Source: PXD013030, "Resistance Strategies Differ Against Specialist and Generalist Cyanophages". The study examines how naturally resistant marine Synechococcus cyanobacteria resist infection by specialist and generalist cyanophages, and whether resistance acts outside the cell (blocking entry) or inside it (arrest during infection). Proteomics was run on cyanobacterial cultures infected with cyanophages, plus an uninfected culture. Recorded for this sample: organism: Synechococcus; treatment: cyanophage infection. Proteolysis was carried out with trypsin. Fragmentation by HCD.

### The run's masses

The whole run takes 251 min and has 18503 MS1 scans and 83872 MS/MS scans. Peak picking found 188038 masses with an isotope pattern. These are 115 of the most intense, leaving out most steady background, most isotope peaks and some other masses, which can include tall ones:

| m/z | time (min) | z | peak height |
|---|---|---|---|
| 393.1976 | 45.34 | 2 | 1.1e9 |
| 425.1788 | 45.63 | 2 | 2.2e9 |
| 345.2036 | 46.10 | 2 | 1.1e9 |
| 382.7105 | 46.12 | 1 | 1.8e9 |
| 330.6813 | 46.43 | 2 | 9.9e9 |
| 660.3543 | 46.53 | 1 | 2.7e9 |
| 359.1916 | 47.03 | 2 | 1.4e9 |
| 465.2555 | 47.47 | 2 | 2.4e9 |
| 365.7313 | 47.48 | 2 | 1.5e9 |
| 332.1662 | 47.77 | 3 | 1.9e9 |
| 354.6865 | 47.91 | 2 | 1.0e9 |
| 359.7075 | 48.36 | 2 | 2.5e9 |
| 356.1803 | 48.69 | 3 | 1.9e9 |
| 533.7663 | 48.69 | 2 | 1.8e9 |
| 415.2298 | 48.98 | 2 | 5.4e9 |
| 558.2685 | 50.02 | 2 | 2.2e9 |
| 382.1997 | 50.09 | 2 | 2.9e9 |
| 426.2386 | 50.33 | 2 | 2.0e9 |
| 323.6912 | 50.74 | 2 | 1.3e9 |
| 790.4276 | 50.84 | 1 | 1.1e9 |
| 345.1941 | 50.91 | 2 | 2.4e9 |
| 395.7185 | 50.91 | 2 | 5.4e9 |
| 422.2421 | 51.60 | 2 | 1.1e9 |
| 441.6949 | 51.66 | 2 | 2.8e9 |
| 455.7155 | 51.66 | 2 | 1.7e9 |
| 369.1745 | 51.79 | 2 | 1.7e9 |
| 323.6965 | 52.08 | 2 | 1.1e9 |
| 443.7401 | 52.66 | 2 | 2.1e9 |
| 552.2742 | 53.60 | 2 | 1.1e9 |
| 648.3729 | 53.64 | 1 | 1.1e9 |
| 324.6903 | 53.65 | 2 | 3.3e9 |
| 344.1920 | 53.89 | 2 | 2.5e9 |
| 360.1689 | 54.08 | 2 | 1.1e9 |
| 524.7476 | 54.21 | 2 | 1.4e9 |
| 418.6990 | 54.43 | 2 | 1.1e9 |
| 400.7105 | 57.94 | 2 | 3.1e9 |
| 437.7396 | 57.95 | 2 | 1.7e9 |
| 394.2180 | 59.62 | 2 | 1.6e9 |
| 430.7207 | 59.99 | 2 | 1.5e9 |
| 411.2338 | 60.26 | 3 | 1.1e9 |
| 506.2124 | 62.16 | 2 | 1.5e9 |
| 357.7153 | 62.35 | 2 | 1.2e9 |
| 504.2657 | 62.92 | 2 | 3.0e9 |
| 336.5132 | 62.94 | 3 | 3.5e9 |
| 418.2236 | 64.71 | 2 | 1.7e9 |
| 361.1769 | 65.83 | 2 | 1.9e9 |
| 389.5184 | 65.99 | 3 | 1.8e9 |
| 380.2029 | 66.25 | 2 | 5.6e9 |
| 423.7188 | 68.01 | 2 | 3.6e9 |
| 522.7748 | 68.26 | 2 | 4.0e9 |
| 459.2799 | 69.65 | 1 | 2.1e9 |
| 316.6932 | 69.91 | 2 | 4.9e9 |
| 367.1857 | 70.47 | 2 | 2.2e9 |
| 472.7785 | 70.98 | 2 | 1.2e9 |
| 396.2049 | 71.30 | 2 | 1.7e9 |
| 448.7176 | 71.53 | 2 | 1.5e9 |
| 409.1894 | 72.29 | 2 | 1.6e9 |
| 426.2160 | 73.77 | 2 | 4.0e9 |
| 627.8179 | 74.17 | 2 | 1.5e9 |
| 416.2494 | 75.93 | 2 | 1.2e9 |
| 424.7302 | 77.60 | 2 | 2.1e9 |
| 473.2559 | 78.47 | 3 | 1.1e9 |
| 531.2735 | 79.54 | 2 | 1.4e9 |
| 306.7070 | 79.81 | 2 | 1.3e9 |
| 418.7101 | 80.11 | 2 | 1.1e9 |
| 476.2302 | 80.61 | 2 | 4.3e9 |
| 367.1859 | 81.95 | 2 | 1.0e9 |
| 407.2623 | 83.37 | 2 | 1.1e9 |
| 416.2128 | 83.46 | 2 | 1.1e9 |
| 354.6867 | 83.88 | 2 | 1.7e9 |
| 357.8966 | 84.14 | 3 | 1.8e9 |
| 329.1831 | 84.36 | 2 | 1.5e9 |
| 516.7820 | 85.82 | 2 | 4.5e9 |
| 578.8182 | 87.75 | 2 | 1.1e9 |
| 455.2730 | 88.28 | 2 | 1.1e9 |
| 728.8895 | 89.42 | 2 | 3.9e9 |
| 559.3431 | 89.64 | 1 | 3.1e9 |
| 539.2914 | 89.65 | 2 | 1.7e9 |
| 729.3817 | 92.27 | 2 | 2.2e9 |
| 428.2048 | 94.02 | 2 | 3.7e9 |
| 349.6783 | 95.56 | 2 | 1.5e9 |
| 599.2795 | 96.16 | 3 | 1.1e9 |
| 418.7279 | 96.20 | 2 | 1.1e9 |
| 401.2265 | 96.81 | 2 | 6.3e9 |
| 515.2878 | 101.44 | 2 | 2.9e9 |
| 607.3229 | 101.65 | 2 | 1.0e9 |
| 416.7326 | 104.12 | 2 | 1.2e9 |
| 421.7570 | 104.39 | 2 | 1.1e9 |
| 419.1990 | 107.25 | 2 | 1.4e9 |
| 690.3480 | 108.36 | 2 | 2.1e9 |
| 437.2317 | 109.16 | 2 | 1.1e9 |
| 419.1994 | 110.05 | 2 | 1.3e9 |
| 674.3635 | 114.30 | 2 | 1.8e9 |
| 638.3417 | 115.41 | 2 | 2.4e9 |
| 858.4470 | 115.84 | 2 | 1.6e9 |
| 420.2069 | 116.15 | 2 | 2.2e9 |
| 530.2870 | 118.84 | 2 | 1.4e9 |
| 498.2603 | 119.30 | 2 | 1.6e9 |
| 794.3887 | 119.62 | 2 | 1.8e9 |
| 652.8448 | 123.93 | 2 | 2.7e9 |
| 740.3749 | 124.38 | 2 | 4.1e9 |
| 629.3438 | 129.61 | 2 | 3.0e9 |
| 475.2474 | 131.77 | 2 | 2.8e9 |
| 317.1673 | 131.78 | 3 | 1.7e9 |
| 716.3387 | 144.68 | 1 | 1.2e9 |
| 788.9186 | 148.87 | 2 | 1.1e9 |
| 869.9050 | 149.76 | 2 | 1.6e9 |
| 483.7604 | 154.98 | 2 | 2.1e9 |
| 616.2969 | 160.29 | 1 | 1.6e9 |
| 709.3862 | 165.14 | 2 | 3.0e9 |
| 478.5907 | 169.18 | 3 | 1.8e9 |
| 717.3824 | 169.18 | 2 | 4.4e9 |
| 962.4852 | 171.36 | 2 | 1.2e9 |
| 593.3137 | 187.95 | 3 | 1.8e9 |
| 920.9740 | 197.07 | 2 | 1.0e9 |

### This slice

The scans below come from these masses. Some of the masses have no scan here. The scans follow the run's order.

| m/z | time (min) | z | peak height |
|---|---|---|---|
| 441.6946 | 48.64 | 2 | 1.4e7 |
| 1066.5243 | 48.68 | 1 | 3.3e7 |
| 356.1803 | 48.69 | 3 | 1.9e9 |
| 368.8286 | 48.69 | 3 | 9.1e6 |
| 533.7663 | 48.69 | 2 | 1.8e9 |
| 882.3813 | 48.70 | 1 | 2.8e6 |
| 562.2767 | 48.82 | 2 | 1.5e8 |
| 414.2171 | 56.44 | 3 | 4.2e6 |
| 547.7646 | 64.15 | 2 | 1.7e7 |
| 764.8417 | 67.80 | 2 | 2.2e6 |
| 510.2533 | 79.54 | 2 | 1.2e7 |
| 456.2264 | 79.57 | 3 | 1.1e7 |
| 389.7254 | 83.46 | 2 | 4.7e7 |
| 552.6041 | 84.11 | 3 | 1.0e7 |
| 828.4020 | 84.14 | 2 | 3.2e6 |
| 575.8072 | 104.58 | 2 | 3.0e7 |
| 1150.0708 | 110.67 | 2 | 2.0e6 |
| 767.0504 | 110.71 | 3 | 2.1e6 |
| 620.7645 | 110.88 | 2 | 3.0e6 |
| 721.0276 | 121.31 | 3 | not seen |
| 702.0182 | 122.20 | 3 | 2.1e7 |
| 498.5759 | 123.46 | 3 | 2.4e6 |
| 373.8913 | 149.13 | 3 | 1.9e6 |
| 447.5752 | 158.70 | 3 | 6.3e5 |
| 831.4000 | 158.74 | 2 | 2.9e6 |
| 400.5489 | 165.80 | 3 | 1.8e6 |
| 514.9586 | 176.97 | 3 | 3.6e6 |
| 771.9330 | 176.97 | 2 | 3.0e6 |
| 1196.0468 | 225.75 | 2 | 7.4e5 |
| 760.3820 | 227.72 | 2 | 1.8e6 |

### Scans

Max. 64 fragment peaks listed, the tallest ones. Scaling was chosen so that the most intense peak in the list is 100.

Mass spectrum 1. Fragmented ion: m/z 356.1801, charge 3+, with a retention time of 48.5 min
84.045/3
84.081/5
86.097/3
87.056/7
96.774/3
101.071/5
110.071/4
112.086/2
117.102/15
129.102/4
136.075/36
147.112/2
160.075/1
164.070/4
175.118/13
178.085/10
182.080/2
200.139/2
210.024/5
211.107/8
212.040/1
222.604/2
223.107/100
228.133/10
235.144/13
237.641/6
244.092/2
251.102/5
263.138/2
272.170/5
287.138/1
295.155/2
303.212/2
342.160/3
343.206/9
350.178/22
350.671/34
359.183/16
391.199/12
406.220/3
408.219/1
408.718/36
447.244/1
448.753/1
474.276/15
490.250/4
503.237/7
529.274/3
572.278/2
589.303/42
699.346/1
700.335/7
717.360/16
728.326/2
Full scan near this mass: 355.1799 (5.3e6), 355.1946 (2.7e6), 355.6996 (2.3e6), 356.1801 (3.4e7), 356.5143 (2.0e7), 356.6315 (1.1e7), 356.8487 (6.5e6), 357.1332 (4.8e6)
Peak assignments:
175.12  y1 +R
303.21  y2 +K
474.28  y4 +GN
237.64  y4^2
589.30  y5 +D
295.16  y5^2
717.36  y6 +Q
359.18  y6^2
408.72  y7^2 +V
490.25  y8^2 +Y
251.10  b2 +SY
572.28  y5-NH3
699.35  y6-H2O
700.34  y6-NH3
350.67  y6-NH3^2
223.11  a2
350.18  parent-H2O^3
200.14  int(VQ-CO)
228.13  int(VQ)
235.14  int(YV-CO)
244.09  int(QD)
263.14  int(YV)
391.20  int(YVQ)
84.05  Imm-Q-NH3
84.08  Imm-K-NH3
87.06  Imm-N
101.07  Imm-Q
112.09  Imm-R-NH3
136.08  Imm-Y
Peptide call: SYVQDGNKR
Estimated confidence: confident
Also possible: none

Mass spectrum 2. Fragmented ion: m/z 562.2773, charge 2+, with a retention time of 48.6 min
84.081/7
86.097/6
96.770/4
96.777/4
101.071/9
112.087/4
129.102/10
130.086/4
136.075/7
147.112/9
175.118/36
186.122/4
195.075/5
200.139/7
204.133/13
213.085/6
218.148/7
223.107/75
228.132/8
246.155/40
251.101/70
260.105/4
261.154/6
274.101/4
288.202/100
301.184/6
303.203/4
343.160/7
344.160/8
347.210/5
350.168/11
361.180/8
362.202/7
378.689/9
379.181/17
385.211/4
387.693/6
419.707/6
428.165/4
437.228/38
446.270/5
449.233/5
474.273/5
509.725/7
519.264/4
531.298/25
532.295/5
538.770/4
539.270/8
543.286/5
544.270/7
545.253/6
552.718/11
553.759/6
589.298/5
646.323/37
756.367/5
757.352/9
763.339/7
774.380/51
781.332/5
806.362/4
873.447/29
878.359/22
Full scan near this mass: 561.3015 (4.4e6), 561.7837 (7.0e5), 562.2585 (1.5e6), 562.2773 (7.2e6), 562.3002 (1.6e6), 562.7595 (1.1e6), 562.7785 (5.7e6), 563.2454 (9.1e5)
Relative to scan 1, the neutral mass is about 57.02 Da heavier. Shared peaks include that scan's b2 and y1. Moved by the same mass, divided by the ion's charge: that scan's y4 to 531.30, y5 to 646.32, y6 to 774.38, y6^2 to 387.69, y7^2 to 437.23.
Peak assignments:
175.12  y1 +R
474.27  y3 +NK(cam)
531.30  y4 +G
646.32  y5 +D
774.38  y6 +Q
387.69  y6^2
873.45  y7 +V
437.23  y7^2
251.10  b2 +SY
350.17  b3 +V
756.37  y6-H2O
757.35  y6-NH3
378.69  y6-H2O^2
379.18  y6-NH3^2
223.11  a2
553.76  parent-NH3^2
200.14  int(VQ-CO)
228.13  int(VQ)
343.16  int(VQD)
101.07  Imm-Q
112.09  Imm-R-NH3
136.08  Imm-Y
Peptide call: SYVQDGNK(cam)R
Estimated confidence: likely
Also possible: none

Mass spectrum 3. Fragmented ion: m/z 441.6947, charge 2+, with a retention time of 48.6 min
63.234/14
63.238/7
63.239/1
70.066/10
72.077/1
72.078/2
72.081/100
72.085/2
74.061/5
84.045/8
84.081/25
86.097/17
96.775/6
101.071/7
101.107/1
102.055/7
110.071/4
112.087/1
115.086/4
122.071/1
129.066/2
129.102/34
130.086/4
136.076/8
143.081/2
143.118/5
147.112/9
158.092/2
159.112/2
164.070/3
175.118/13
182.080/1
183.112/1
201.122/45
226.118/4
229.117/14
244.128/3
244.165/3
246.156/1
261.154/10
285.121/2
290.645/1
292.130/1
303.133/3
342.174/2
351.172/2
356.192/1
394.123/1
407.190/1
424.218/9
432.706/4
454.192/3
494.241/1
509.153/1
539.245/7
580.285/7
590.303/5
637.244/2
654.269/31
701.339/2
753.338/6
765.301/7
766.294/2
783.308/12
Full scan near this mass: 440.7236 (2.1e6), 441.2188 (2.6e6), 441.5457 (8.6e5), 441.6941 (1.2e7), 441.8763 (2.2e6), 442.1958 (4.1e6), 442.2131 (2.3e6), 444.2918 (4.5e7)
Peak assignments:
147.11  y1 +K
261.15  y2 +N
424.22  y3 +Y
539.25  y4 +D
654.27  y5 +D
783.31  y6 +E
229.12  b2 +VE
129.10  y1-H2O
130.09  y1-NH3
244.13  y2-NH3
407.19  y3-NH3
637.24  y5-NH3
765.30  y6-H2O
766.29  y6-NH3
201.12  a2
394.12  int(DDY)
72.08  Imm-V
84.05  Imm-E-H2O
84.08  Imm-K-NH3
101.11  Imm-K
102.06  Imm-E
136.08  Imm-Y
Peptide call: VEDDYNK
Estimated confidence: confident
Also possible: none

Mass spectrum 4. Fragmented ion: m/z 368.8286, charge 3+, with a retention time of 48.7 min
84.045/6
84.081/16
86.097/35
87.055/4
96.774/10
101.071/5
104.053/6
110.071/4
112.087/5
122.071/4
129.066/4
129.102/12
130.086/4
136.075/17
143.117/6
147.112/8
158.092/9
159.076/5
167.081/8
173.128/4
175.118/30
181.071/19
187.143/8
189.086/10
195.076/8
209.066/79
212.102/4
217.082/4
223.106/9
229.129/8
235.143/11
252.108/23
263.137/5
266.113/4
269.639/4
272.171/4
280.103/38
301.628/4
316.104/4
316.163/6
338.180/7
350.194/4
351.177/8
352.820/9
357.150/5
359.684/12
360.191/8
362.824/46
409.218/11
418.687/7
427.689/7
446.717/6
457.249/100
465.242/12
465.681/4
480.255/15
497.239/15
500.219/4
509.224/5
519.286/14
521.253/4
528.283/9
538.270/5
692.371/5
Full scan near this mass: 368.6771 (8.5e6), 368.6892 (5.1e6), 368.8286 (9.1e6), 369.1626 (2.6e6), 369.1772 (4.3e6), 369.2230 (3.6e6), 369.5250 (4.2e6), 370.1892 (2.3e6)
Peak assignments: nothing assigned
Peptide call: no confident match

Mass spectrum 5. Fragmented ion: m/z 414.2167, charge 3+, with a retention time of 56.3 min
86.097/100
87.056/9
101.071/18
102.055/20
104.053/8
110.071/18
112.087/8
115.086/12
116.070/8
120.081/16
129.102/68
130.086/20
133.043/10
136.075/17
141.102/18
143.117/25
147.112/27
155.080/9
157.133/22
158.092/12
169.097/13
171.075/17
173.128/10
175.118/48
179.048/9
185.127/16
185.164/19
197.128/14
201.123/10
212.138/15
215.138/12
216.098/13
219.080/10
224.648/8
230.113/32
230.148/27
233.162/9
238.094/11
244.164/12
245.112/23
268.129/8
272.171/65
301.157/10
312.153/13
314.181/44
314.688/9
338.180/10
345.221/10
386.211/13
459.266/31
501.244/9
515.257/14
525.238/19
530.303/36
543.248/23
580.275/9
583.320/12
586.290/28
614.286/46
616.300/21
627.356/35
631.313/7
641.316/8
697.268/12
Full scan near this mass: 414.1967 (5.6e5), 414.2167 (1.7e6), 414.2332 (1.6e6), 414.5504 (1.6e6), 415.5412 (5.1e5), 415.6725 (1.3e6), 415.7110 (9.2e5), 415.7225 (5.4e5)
Peak assignments:
175.12  y1 +R
345.22  y3 +AV
459.27  y4 +N
530.30  y5 +A
627.36  y6 +P
314.18  y6^2
543.25  b5
614.29  b6 +A
158.09  y1-NH3
525.24  b5-H2O
515.26  a5
586.29  a6
87.06  Imm-N
112.09  Imm-R-NH3
Peptide call: DRPSSAPANAVR
Estimated confidence: confident
Also possible: none

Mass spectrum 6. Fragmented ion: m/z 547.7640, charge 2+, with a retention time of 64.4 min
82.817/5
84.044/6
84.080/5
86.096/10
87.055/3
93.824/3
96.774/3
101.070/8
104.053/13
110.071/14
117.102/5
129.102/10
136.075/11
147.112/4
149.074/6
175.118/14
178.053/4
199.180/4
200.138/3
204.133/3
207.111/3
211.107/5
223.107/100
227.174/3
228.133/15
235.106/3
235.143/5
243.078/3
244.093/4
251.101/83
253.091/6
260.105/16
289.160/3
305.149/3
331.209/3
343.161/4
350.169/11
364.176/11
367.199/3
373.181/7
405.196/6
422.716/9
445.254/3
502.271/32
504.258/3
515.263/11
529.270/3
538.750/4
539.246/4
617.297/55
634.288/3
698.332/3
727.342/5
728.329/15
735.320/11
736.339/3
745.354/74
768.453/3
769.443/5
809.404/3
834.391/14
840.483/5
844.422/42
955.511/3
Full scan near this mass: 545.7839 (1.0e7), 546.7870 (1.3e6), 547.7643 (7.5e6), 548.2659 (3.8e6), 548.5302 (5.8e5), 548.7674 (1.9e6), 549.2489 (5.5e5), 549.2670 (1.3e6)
Compared with scan 1, the neutral mass is about 27.99 Da heavier. The peaks in common include scan 1's b2 and y1. Shifted by that mass, divided by the ion's charge: that scan's y2 to 331.21, y4 to 502.27, y5 to 617.30, y6 to 745.35, y6^2 to 373.18.
Peak assignments:
175.12  y1 +R
331.21  y2 +K(fo)
445.25  y3 +N
502.27  y4 +G
617.30  y5 +D
745.35  y6 +Q
373.18  y6^2
844.42  y7 +V
422.72  y7^2
251.10  b2 +SY
350.17  b3 +V
727.34  y6-H2O
728.33  y6-NH3
364.18  y6-H2O^2
223.11  a2
539.25  parent-NH3^2
200.14  int(VQ-CO)
228.13  int(VQ)
244.09  int(QD)
343.16  int(VQD)
84.04  Imm-Q-NH3
87.06  Imm-N
101.07  Imm-Q
136.08  Imm-Y
Peptide call: SYVQDGNK(fo)R
Estimated confidence: probable
Also possible: none

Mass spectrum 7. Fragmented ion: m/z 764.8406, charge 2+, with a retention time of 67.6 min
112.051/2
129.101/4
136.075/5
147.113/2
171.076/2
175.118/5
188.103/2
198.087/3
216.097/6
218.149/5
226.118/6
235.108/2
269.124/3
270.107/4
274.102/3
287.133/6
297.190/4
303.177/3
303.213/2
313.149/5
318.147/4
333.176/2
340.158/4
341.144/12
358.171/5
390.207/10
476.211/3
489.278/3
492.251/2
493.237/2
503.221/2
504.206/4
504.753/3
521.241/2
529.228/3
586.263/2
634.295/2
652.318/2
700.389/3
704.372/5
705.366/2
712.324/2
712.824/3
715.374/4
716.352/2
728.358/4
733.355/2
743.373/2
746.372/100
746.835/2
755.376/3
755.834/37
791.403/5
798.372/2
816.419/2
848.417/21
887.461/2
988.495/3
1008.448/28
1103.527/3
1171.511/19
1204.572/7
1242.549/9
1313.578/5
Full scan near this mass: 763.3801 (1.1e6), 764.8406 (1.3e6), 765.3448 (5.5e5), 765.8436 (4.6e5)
Peak assignments:
175.12  y1 +R
303.18  y2 +Q
390.21  y3 +S
489.28  y4 +V
704.37  y6 +SQ
791.40  y7 +S
848.42  y8 +G
1008.45  y9 +C(cam)
1171.51  y10 +Y
586.26  y10^2
1242.55  y11 +A
1313.58  y12 +A
216.10  b2 +QS
287.13  b3 +A
358.17  b4 +A
198.09  b2-H2O
269.12  b3-H2O
270.11  b3-NH3
340.16  b4-H2O
341.14  b4-NH3
503.22  b5-H2O
504.21  b5-NH3
188.10  a2
755.83  parent-H2O^2
235.11  int(AY)
136.08  Imm-Y
Peptide call: QSAAYC(cam)GSSQVSQR
Estimated confidence: confident
Also possible: none

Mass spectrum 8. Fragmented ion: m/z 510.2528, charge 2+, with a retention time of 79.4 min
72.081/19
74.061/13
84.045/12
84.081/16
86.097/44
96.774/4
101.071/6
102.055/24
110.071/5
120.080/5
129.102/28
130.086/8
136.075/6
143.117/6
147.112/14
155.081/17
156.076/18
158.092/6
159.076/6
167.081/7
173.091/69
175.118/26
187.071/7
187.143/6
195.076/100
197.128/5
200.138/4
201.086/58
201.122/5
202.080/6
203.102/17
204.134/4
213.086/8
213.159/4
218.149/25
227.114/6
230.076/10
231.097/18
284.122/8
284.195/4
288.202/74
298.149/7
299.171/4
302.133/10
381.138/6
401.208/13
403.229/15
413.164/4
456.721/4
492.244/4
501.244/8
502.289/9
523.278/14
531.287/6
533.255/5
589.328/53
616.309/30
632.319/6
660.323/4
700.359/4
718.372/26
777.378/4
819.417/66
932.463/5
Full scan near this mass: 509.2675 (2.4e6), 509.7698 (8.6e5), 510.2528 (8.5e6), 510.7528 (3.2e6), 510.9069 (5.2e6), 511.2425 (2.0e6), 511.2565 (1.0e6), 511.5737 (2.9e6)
Peak assignments:
175.12  y1 +R
288.20  y2 +I
403.23  y3 +D
589.33  y5 +SV
718.37  y6 +E
819.42  y7 +T
201.09  b2 +AE
302.13  b3 +T
158.09  y1-NH3
700.36  y6-H2O
401.21  y7-H2O^2
284.12  b3-H2O
413.16  b4-H2O
173.09  a2
501.24  parent-H2O^2
203.10  int(ET-CO)
213.09  int(ET-H2O)
231.10  int(ET)
72.08  Imm-V
74.06  Imm-T
84.05  Imm-E-H2O
86.10  Imm-L/I
102.06  Imm-E
Peptide call: AETESVDIR
Estimated confidence: confident
Also possible: none

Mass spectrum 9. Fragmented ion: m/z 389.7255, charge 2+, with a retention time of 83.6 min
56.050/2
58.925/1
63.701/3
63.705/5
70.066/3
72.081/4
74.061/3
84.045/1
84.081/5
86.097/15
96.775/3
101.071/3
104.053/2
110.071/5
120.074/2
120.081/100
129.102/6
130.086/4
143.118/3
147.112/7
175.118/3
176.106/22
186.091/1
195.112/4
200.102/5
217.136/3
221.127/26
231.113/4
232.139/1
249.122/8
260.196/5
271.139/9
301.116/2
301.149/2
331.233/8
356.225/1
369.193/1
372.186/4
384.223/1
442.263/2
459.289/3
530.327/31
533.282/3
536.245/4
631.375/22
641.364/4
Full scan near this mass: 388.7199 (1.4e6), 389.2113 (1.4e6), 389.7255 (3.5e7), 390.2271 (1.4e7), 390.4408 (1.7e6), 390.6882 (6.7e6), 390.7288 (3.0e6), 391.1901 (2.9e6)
Peak assignments:
147.11  y1 +K
260.20  y2 +L
331.23  y3 +A
459.29  y4 +Q
530.33  y5 +A
631.38  y6 +T
249.12  b2 +FT
129.10  y1-H2O
130.09  y1-NH3
442.26  y4-NH3
231.11  b2-H2O
221.13  a2
200.10  int(AQ)
271.14  int(AQA)
301.15  int(TAQ)
372.19  int(TAQA)
384.22  int(AQAL)
74.06  Imm-T
84.05  Imm-Q-NH3
84.08  Imm-K-NH3
86.10  Imm-L/I
101.07  Imm-Q
120.08  Imm-F
Peptide call: FTAQALK
Estimated confidence: confident
Also possible: none

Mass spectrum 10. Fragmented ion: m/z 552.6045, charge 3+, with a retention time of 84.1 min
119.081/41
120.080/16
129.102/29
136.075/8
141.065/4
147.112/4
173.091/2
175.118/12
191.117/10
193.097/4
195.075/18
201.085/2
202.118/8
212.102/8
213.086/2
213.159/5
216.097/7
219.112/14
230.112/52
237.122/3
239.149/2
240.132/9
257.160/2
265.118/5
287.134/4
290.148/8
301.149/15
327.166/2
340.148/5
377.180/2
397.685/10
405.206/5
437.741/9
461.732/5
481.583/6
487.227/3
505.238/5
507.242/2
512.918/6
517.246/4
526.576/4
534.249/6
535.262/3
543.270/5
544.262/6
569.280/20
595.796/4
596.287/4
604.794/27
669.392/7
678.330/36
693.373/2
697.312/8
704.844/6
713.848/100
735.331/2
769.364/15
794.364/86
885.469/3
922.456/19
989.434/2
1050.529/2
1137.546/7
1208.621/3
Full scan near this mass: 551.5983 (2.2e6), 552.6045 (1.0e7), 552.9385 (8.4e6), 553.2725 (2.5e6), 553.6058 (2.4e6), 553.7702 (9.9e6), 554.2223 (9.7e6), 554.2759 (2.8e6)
Peak assignments:
175.12  y1 +R
405.21  y3 +TE
534.25  y4 +E
697.31  y5 +Y
794.36  y6 +P
397.69  y6^2
922.46  y7 +K
461.73  y7^2
1137.55  y9 +SQ
569.28  y9^2
604.79  y10^2 +A
678.33  y11^2 +F
713.85  y12^2 +A
230.11  b2 +TQ
301.15  b3 +A
287.13  y2-NH3
517.25  y8-NH3^2
595.80  y10-H2O^2
596.29  y10-NH3^2
704.84  y12-H2O^2
769.36  y13-NH3^2
212.10  b2-H2O
213.09  b2-NH3
202.12  a2
191.12  int(AF-CO)
216.10  int(SQ)
219.11  int(AF)
257.16  int(QK)
290.15  int(AFA)
377.18  int(AFAS)
120.08  Imm-F
136.08  Imm-Y
Peptide call: TQAFASQKPYETER
Estimated confidence: confident
Also possible: none

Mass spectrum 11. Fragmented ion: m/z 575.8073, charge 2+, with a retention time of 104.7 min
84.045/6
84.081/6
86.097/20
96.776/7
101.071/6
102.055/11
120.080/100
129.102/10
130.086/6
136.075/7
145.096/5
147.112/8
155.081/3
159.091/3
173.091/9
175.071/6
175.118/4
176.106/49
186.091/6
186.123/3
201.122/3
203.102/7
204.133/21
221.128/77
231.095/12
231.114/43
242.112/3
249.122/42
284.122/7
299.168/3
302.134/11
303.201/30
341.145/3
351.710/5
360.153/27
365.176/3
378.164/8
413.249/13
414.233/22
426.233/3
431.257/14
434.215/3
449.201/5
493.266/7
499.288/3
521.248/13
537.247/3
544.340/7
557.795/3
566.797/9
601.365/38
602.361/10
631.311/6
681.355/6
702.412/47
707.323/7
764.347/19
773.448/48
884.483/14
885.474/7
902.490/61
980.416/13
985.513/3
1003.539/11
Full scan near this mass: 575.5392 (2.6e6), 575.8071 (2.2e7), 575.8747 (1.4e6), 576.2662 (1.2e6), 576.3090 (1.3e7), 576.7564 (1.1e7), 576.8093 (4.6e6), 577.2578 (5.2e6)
Peak assignments: nothing assigned
Peptide call: none found

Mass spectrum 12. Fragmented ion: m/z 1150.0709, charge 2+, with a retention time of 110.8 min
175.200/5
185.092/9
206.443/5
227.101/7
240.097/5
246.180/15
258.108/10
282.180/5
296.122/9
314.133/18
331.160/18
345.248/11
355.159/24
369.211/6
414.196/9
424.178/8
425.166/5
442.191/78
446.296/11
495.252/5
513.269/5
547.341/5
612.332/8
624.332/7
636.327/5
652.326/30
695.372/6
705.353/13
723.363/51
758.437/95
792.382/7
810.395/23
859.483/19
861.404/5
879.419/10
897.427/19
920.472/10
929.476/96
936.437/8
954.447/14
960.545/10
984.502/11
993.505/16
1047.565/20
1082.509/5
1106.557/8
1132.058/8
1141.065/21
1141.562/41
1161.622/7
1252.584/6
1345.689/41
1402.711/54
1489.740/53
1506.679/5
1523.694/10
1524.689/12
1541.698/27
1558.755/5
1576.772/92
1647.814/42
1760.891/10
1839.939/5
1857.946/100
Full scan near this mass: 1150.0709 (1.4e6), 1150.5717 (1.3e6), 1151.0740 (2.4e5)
Peak assignments:
246.18  y2 +VK
345.25  y3 +V
446.30  y4 +T
547.34  y5 +T
758.44  y7 +PN
859.48  y8 +T
1047.57  y10 +ST
1345.69  y13 +PSN
1402.71  y14 +G
1489.74  y15 +S
1576.77  y16 +S
1647.81  y17 +A
1760.89  y18 +L
1857.95  y19 +P
929.48  y19^2
993.51  y20^2 +Q
1106.56  y22^2 +PE
185.09  b2 +SP
314.13  b3 +E
442.19  b4 +Q
652.33  b6 +PL
723.36  b7 +A
810.40  b8 +S
897.43  b9 +S
954.45  b10 +G
1252.58  b13 +PSN
1541.70  b16 +STT
1558.76  y16-H2O
1839.94  y19-H2O
920.47  y19-H2O^2
984.50  y20-H2O^2
296.12  b3-H2O
424.18  b4-H2O
425.17  b4-NH3
705.35  b7-H2O
792.38  b8-H2O
879.42  b9-H2O
936.44  b10-H2O
1523.69  b16-H2O
414.20  a4
624.33  a6
695.37  a7
1141.07  parent-H2O^2
1141.56  parent-NH3^2
227.10  int(PE)
240.10  int(EQ-H2O)
258.11  int(EQ)
282.18  int(PLA)
355.16  int(PEQ)
369.21  int(PLAS)
612.33  int(PNTTVV)
636.33  int(PEQPLA)
1524.69  b16-H2O 13C
Peptide call: SPEQPLASSGPSNSTTPNTTVVK
Estimated confidence: confident
Also possible: none

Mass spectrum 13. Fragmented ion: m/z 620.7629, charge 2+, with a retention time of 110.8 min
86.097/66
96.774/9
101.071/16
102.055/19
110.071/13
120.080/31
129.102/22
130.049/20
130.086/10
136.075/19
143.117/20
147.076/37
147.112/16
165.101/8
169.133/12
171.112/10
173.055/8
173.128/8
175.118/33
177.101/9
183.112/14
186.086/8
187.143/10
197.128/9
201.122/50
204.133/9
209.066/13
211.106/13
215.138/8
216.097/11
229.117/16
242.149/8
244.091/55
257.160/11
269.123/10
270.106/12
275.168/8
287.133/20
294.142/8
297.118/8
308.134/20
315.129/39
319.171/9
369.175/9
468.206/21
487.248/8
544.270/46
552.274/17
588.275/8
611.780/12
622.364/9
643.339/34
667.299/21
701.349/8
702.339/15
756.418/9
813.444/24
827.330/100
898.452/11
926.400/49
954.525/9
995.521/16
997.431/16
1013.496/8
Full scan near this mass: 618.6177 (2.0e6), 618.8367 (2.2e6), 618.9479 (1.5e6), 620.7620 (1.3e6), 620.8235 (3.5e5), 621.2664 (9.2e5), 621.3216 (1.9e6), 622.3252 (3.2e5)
Peak assignments:
175.12  y1 +R
552.27  y4 +FTE
667.30  y5 +D
827.33  y6 +C(cam)
926.40  y7 +V
997.43  y8 +A
173.06  b2 +GD
244.09  b3 +A
315.13  b4 +A
287.13  y2-NH3
297.12  b4-H2O
216.10  a3
242.15  int(AAV)
102.06  Imm-E
120.08  Imm-F
Peptide call: GDAAVC(cam)DFTER
Estimated confidence: confident
Also possible: none

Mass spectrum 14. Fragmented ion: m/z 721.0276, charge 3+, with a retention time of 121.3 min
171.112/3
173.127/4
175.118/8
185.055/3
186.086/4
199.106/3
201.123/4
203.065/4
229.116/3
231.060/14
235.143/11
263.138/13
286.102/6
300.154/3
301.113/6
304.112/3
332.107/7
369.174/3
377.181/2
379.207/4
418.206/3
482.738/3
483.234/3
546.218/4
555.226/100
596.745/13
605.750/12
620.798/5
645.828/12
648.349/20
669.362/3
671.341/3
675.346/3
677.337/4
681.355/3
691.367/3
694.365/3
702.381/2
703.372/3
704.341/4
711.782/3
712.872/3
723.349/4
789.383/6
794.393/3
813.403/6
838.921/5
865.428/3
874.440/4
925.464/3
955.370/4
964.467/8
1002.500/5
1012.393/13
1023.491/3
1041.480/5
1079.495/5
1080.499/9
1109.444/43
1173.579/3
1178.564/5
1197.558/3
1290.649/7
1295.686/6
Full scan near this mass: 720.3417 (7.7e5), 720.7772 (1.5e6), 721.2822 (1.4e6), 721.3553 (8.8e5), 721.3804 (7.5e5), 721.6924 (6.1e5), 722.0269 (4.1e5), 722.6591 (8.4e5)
Peak assignments:
175.12  y1 +R
723.35  y6
794.39  y7 +A
865.43  y8 +A
1023.49  y10 +SA
1290.65  y13 +PIG
645.83  y13^2
789.38  y16^2 +DTA
838.92  y17^2 +V
874.44  y18^2 +A
186.09  b2 +GQ
301.11  b3 +D
Peptide call: GQDLAVDTAPIGSAAAGPH(cam)AER
Estimated confidence: possible
Also possible: GQDLAVDTAPIGSAAAGPHAE(cam)R (unlikely)

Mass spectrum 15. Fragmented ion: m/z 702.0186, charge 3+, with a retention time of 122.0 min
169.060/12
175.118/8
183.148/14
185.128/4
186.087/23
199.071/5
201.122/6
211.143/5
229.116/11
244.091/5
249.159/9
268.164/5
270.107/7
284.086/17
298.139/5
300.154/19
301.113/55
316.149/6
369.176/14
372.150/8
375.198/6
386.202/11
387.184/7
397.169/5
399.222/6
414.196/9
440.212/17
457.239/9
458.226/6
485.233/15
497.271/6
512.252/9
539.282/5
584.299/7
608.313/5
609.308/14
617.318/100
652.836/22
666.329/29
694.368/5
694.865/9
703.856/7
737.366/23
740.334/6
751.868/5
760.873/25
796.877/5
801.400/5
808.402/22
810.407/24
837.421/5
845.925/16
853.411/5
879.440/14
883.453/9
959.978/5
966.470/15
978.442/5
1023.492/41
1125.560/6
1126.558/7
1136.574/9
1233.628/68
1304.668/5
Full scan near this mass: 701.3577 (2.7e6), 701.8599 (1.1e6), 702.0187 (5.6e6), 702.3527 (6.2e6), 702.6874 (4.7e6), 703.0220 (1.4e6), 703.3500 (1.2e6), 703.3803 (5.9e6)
Peak assignments:
175.12  y1 +R
375.20  y3 +AE
512.25  y4 +H
609.31  y5 +P
666.33  y6 +G
737.37  y7 +A
808.40  y8 +A
879.44  y9 +A
966.47  y10 +S
1023.49  y11 +G
1136.57  y12 +I
1233.63  y13 +P
617.32  y13^2
1304.67  y14 +A
652.84  y14^2
760.87  y16^2 +DT
810.41  y17^2 +V
845.93  y18^2 +A
959.98  y20^2 +DL
186.09  b2 +GQ
301.11  b3 +D
414.20  b4 +L
485.23  b5 +A
584.30  b6 +V
608.31  y13-H2O^2
751.87  y16-H2O^2
801.40  y17-H2O^2
169.06  b2-NH3
284.09  b3-NH3
397.17  b4-NH3
386.20  a4
457.24  a5
183.15  int(PI-CO)
185.13  int(LA)
201.12  int(DL-CO)
211.14  int(PI)
229.12  int(DL)
244.09  int(QD)
268.16  int(PIG)
298.14  int(VDT-H2O)
300.15  int(DLA)
316.15  int(VDT)
387.18  int(AVDT)
399.22  int(DLAV)
497.27  int(PIGSAA)
Peptide call: GQDLAVDTAPIGSAAAGPHAER
Estimated confidence: confident
Also possible: none

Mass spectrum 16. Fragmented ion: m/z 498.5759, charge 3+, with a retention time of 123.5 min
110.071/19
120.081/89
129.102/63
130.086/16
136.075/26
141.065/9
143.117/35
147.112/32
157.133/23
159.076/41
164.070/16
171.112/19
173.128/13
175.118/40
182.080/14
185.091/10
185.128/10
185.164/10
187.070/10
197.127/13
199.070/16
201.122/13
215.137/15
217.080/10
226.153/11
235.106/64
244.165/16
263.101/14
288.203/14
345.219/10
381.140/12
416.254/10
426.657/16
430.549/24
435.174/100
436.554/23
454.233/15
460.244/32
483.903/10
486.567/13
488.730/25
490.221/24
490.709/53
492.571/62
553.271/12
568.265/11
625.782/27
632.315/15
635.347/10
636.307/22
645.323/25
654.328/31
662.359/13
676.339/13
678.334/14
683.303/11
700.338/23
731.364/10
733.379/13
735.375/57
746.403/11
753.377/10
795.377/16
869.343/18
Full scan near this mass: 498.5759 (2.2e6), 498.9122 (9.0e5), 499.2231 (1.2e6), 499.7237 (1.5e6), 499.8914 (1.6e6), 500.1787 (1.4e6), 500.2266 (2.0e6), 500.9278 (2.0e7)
Peak assignments:
147.11  y1 +K
244.17  y2 +P
654.33  y11^2
436.55  y11^3
187.07  b2 +DA
625.78  b11^2
129.10  y1-H2O
130.09  y1-NH3
226.15  y2-H2O
645.32  y11-H2O^2
381.14  b4-NH3
159.08  a2
492.57  parent-H2O^3
Peptide call: DAPNLTELETKPK with a calcium ion in place of two protons (+37.947 Da); the site is not settled
Estimated confidence: unlikely
Also possible: none

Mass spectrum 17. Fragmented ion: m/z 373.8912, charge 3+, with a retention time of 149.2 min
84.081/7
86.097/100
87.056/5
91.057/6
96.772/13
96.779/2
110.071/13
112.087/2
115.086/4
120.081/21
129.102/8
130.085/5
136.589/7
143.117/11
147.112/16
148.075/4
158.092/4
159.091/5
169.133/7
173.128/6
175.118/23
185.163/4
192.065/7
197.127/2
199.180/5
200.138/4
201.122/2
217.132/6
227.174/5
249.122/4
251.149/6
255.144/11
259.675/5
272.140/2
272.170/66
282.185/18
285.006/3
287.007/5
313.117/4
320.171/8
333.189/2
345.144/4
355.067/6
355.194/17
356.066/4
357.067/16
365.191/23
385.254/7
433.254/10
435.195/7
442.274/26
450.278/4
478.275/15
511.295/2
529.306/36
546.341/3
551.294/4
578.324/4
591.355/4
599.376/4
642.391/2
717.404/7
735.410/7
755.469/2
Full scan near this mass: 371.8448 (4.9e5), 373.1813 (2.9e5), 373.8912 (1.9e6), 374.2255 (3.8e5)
Peak assignments:
175.12  y1 +R
272.17  y2 +P
136.59  y2^2
385.25  y3 +L
442.27  y4 +G
529.31  y5 +S
642.39  y6 +L
755.47  y7 +L
365.19  b3 +(cam)-GLH
478.28  b4 +L
591.36  b5 +L
735.41  b7 +SG
158.09  y1-NH3
255.14  y2-NH3
511.30  y5-H2O
717.40  b7-H2O
87.06  a1
200.14  a2
450.28  a4
173.13  int(LS-CO)
199.18  int(LL-CO)
201.12  int(LS)
227.17  int(LL)
251.15  int(LH)
355.19  int(SGLP)
86.10  Imm-L/I
110.07  Imm-H
112.09  Imm-R-NH3
Peptide call: (cam)-GLHLLSGLPR
Estimated confidence: possible
Also possible: GLH(cam)LLSGLPR (unlikely)

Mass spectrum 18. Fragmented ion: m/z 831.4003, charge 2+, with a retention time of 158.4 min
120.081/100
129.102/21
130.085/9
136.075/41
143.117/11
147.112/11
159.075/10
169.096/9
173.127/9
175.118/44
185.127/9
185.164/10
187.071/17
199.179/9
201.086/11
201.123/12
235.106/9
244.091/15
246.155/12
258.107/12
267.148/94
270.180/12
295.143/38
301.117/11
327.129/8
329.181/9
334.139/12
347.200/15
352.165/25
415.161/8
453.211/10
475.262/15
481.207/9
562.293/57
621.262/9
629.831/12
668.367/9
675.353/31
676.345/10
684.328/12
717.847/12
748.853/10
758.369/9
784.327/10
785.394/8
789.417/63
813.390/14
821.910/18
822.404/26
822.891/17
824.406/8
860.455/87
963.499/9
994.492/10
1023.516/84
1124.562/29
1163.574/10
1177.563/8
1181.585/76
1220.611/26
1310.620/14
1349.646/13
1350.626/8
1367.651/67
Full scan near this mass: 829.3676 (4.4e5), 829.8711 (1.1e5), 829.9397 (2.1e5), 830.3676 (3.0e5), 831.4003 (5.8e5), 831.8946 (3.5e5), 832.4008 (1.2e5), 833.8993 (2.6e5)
Peak assignments:
175.12  y1 +R
246.16  y2 +A
347.20  y3 +T
475.26  y4 +Q
562.29  y5 +S
789.42  y7 +NL
860.46  y8 +A
1023.52  y9 +Y
1124.56  y10 +T
1181.59  y11 +G
1310.62  y12 +E
1367.65  y13 +G
684.33  y13^2
295.14  b2 +FF
352.17  b3 +G
481.21  b4 +E
1163.57  y11-H2O
1349.65  y13-H2O
1350.63  y13-NH3
748.85  y14-H2O^2
621.26  b6-H2O
784.33  b7-H2O
267.15  a2
453.21  a4
159.08  int(GT)
173.13  int(LS-CO)
187.07  int(GE)
201.12  int(LS)
235.11  int(YA)
244.09  int(GEG)
329.18  int(LSQ)
334.14  int(FGE)
120.08  Imm-F
136.08  Imm-Y
Peptide call: FFGEGTYANLSQTAR
Estimated confidence: confident
Also possible: none

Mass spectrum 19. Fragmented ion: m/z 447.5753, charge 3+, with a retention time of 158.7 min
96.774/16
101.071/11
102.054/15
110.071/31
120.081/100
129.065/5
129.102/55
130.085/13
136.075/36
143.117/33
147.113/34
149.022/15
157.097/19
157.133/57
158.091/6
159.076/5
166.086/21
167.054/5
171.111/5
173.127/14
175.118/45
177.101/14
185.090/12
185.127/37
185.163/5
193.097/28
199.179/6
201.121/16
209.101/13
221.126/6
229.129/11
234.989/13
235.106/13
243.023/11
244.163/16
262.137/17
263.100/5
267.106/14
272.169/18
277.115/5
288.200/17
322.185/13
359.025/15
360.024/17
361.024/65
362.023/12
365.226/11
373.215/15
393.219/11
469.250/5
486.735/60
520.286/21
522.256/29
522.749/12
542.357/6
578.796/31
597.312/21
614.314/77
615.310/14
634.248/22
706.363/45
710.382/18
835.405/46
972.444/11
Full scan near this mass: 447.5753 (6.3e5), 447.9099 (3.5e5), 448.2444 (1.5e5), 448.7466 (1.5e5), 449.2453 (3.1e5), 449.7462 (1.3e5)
Peak assignments:
175.12  y1 +R
272.17  y2 +P
373.22  y3 +T
520.29  y4 +F
706.36  y5 +W
835.41  y6 +E
486.74  y7^2 +H
522.26  y8^2 +A
578.80  y9^2 +L
614.31  y10^2 +A
185.13  b2 +IA
158.09  y1-NH3
157.13  a2
209.10  int(AH)
267.11  int(HE)
322.19  int(LAH)
393.22  int(ALAH)
102.05  Imm-E
110.07  Imm-H
120.08  Imm-F
Peptide call: IALAHEWFTPR
Estimated confidence: confident
Also possible: none

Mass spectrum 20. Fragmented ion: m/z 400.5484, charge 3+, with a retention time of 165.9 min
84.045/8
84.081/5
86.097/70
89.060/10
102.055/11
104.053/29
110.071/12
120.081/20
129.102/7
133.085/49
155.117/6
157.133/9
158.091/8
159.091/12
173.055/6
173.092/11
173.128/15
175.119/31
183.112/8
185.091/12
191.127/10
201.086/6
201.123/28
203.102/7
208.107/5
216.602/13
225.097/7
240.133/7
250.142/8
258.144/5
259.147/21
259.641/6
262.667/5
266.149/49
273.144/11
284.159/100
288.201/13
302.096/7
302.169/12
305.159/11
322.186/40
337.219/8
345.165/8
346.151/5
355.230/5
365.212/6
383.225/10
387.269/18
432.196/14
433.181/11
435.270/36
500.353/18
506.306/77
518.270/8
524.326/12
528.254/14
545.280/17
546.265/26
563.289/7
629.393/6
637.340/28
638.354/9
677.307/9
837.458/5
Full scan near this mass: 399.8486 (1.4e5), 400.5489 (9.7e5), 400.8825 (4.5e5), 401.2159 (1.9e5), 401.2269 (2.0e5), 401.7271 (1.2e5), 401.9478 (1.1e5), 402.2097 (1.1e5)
Peak assignments:
175.12  y1 +R
322.19  y2 +F
435.27  y3 +L
506.31  y4 +A
637.34  y5 +M
837.46  y7 +SL
563.29  b5
158.09  y1-NH3
305.16  y2-NH3
208.11  b2-H2O
345.17  b3-H2O
346.15  b3-NH3
432.20  b4-H2O
433.18  b4-NH3
216.60  b4-H2O^2
545.28  b5-H2O
546.27  b5-NH3
273.14  b5-H2O^2
677.31  b6-NH3
173.13  int(SL-CO)
183.11  int(SL-H2O)
201.12  int(SL)
225.10  int(HS)
84.05  Imm-Q-NH3
86.10  Imm-L/I
104.05  Imm-M
110.07  Imm-H
120.08  Imm-F
Peptide call: QPHSLMALFR
Estimated confidence: confident
Also possible: none

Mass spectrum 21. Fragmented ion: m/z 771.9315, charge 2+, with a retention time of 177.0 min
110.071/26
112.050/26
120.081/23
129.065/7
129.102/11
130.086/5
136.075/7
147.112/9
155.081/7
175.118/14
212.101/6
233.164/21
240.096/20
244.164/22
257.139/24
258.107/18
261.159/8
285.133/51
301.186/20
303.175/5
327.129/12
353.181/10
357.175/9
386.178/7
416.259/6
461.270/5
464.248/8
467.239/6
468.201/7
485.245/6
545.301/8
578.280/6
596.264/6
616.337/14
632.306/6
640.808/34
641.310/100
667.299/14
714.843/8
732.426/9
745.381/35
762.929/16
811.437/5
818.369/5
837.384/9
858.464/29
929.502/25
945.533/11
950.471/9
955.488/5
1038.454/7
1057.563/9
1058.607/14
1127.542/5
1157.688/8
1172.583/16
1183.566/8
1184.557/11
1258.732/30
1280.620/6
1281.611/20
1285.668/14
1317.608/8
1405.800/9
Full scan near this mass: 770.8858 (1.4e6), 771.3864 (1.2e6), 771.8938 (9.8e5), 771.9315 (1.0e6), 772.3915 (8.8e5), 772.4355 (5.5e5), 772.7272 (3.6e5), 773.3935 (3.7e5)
Peak assignments:
147.11  y1 +K
461.27  y4 +NSL
732.43  y7 +SAL
945.53  y9 +NV
1058.61  y10 +L
1157.69  y11 +V
1258.73  y12 +T
1405.80  y13 +F
285.13  b2 +HF
386.18  b3 +T
485.25  b4 +V
811.44  b7 +LNV
129.10  y1-H2O
130.09  y1-NH3
467.24  b4-H2O
257.14  a2
762.93  parent-H2O^2
110.07  Imm-H
120.08  Imm-F
Peptide call: HFTVLNVSALNSLK
Estimated confidence: confident
Also possible: none

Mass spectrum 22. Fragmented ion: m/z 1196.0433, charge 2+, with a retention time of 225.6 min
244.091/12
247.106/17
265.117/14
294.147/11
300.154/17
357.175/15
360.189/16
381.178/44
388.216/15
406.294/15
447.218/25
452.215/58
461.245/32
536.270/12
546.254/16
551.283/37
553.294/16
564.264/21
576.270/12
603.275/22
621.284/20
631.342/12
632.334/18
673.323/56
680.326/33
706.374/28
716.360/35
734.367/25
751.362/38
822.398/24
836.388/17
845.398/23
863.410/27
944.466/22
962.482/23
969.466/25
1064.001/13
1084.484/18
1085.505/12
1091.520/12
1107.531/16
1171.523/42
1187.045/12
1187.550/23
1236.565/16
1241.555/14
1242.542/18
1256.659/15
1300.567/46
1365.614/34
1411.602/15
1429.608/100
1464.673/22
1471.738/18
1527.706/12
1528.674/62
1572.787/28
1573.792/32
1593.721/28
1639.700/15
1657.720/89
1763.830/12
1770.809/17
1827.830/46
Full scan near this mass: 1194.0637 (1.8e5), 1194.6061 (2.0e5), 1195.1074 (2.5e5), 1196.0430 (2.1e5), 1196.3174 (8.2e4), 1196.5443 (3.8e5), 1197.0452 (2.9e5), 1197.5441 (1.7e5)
Peak assignments:
294.15  y2 +M(ox)K
381.18  y3 +S
452.22  y4 +A
551.28  y5 +V
680.33  y6 +E
751.36  y7 +A
822.40  y8 +A
969.47  y9 +F
1084.48  y10 +D
1171.52  y11 +S
1300.57  y12 +E
1429.61  y13 +E
1528.67  y14 +V
1657.72  y15 +E
1770.81  y16 +I
1827.83  y17 +G
265.12  b2 +YT
564.26  b5 +LGE
621.28  b6 +G
734.37  b7 +I
863.41  b8 +E
962.48  b9 +V
1091.52  b10 +E
388.22  y4-CH4SO
1107.53  y11-CH4SO
1236.57  y12-CH4SO
1365.61  y13-CH4SO
1411.60  y13-H2O
1464.67  y14-CH4SO
1593.72  y15-CH4SO
1639.70  y15-H2O
1763.83  y17-CH4SO
247.11  b2-H2O
360.19  b3-H2O
546.25  b5-H2O
603.28  b6-H2O
716.36  b7-H2O
845.40  b8-H2O
944.47  b9-H2O
536.27  a5
706.37  a7
1187.05  parent-H2O^2
244.09  int(GEG)
300.15  int(LGE)
357.18  int(LGEG)
1187.55  parent-H2O^2 13C
Peptide call: YTLGEGIEVEESDFAAEVASM(ox)K
Estimated confidence: confident
Also possible: none

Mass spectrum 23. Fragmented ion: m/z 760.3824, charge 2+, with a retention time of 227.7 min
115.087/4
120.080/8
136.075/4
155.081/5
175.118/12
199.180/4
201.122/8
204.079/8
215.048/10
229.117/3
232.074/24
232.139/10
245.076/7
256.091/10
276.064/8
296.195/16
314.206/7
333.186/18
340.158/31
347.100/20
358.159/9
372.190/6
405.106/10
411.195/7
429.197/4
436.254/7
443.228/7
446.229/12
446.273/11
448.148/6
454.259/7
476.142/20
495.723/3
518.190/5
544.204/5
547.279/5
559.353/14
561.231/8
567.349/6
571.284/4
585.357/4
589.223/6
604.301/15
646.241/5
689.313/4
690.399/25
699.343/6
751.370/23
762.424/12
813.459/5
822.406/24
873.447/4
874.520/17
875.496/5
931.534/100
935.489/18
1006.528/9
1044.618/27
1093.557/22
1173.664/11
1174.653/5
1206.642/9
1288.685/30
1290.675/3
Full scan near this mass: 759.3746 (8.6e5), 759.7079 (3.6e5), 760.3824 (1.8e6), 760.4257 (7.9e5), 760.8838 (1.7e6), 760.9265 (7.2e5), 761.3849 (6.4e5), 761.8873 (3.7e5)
Peak assignments:
175.12  y1 +R
232.14  y2 +G
333.19  y3 +T
446.27  y4 +L
559.35  y5 +L
690.40  y6 +M
874.52  y8 +LA
931.53  y9 +G
1044.62  y10 +L
1173.66  y11 +E
1288.69  y12 +D
232.07  b2 +AC(cam)
347.10  b3 +D
476.14  b4 +E
589.22  b5 +L
646.24  b6 +G
204.08  a2
448.15  a4
561.23  a5
751.37  parent-H2O^2
245.08  int(DE)
276.06  int(C(cam)D)
358.16  int(DEL)
405.11  int(C(cam)DE)
518.19  int(C(cam)DEL)
Peptide call: AC(cam)DELGLAMLLTGR
Estimated confidence: confident
Also possible: none
Probably co-isolated: ISILSALAFGGTVDR, 2+, precursor 760.43. Ions: b2 201.12, b3 314.21, y5 547.28, b6 585.36, y6 604.30, y8 822.41, y9 935.49, y10 1006.53, y11 1093.56, y12 1206.64

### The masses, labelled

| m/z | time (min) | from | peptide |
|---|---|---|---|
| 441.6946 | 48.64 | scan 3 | VEDDYNK |
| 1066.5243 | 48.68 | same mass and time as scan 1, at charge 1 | SYVQDGNKR |
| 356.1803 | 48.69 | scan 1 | SYVQDGNKR |
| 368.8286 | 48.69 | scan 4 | unassigned |
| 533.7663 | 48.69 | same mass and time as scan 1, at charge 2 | SYVQDGNKR |
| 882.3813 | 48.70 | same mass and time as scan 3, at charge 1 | VEDDYNK |
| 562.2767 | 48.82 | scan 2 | SYVQDGNK(cam)R (uncertain) |
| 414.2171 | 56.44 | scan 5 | DRPSSAPANAVR |
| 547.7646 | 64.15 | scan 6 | SYVQDGNK(fo)R |
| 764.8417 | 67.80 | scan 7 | QSAAYC(cam)GSSQVSQR |
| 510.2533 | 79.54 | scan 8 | AETESVDIR |
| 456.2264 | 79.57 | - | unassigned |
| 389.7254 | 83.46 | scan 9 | FTAQALK |
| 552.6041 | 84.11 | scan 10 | TQAFASQKPYETER |
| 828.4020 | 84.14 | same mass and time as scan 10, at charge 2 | TQAFASQKPYETER |
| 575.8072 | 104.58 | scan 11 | unassigned |
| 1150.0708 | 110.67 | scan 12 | SPEQPLASSGPSNSTTPNTTVVK |
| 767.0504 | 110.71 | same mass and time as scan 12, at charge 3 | SPEQPLASSGPSNSTTPNTTVVK |
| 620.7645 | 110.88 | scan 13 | GDAAVC(cam)DFTER |
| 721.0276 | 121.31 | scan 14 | GQDLAVDTAPIGSAAAGPH(cam)AER (uncertain) |
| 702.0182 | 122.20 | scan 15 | GQDLAVDTAPIGSAAAGPHAER |
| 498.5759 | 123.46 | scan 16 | DAPNLTELETKPK plus a calcium ion in place of two protons (+37.947 Da), site not determined (only a guess) |
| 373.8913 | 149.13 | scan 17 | (cam)-GLHLLSGLPR (uncertain) |
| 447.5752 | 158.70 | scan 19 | IALAHEWFTPR |
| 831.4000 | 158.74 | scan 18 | FFGEGTYANLSQTAR |
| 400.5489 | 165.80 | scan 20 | QPHSLMALFR |
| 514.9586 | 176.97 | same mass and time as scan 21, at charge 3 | HFTVLNVSALNSLK |
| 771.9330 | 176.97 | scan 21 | HFTVLNVSALNSLK |
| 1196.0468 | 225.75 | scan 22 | YTLGEGIEVEESDFAAEVASM(ox)K |
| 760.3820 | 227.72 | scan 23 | AC(cam)DELGLAMLLTGR |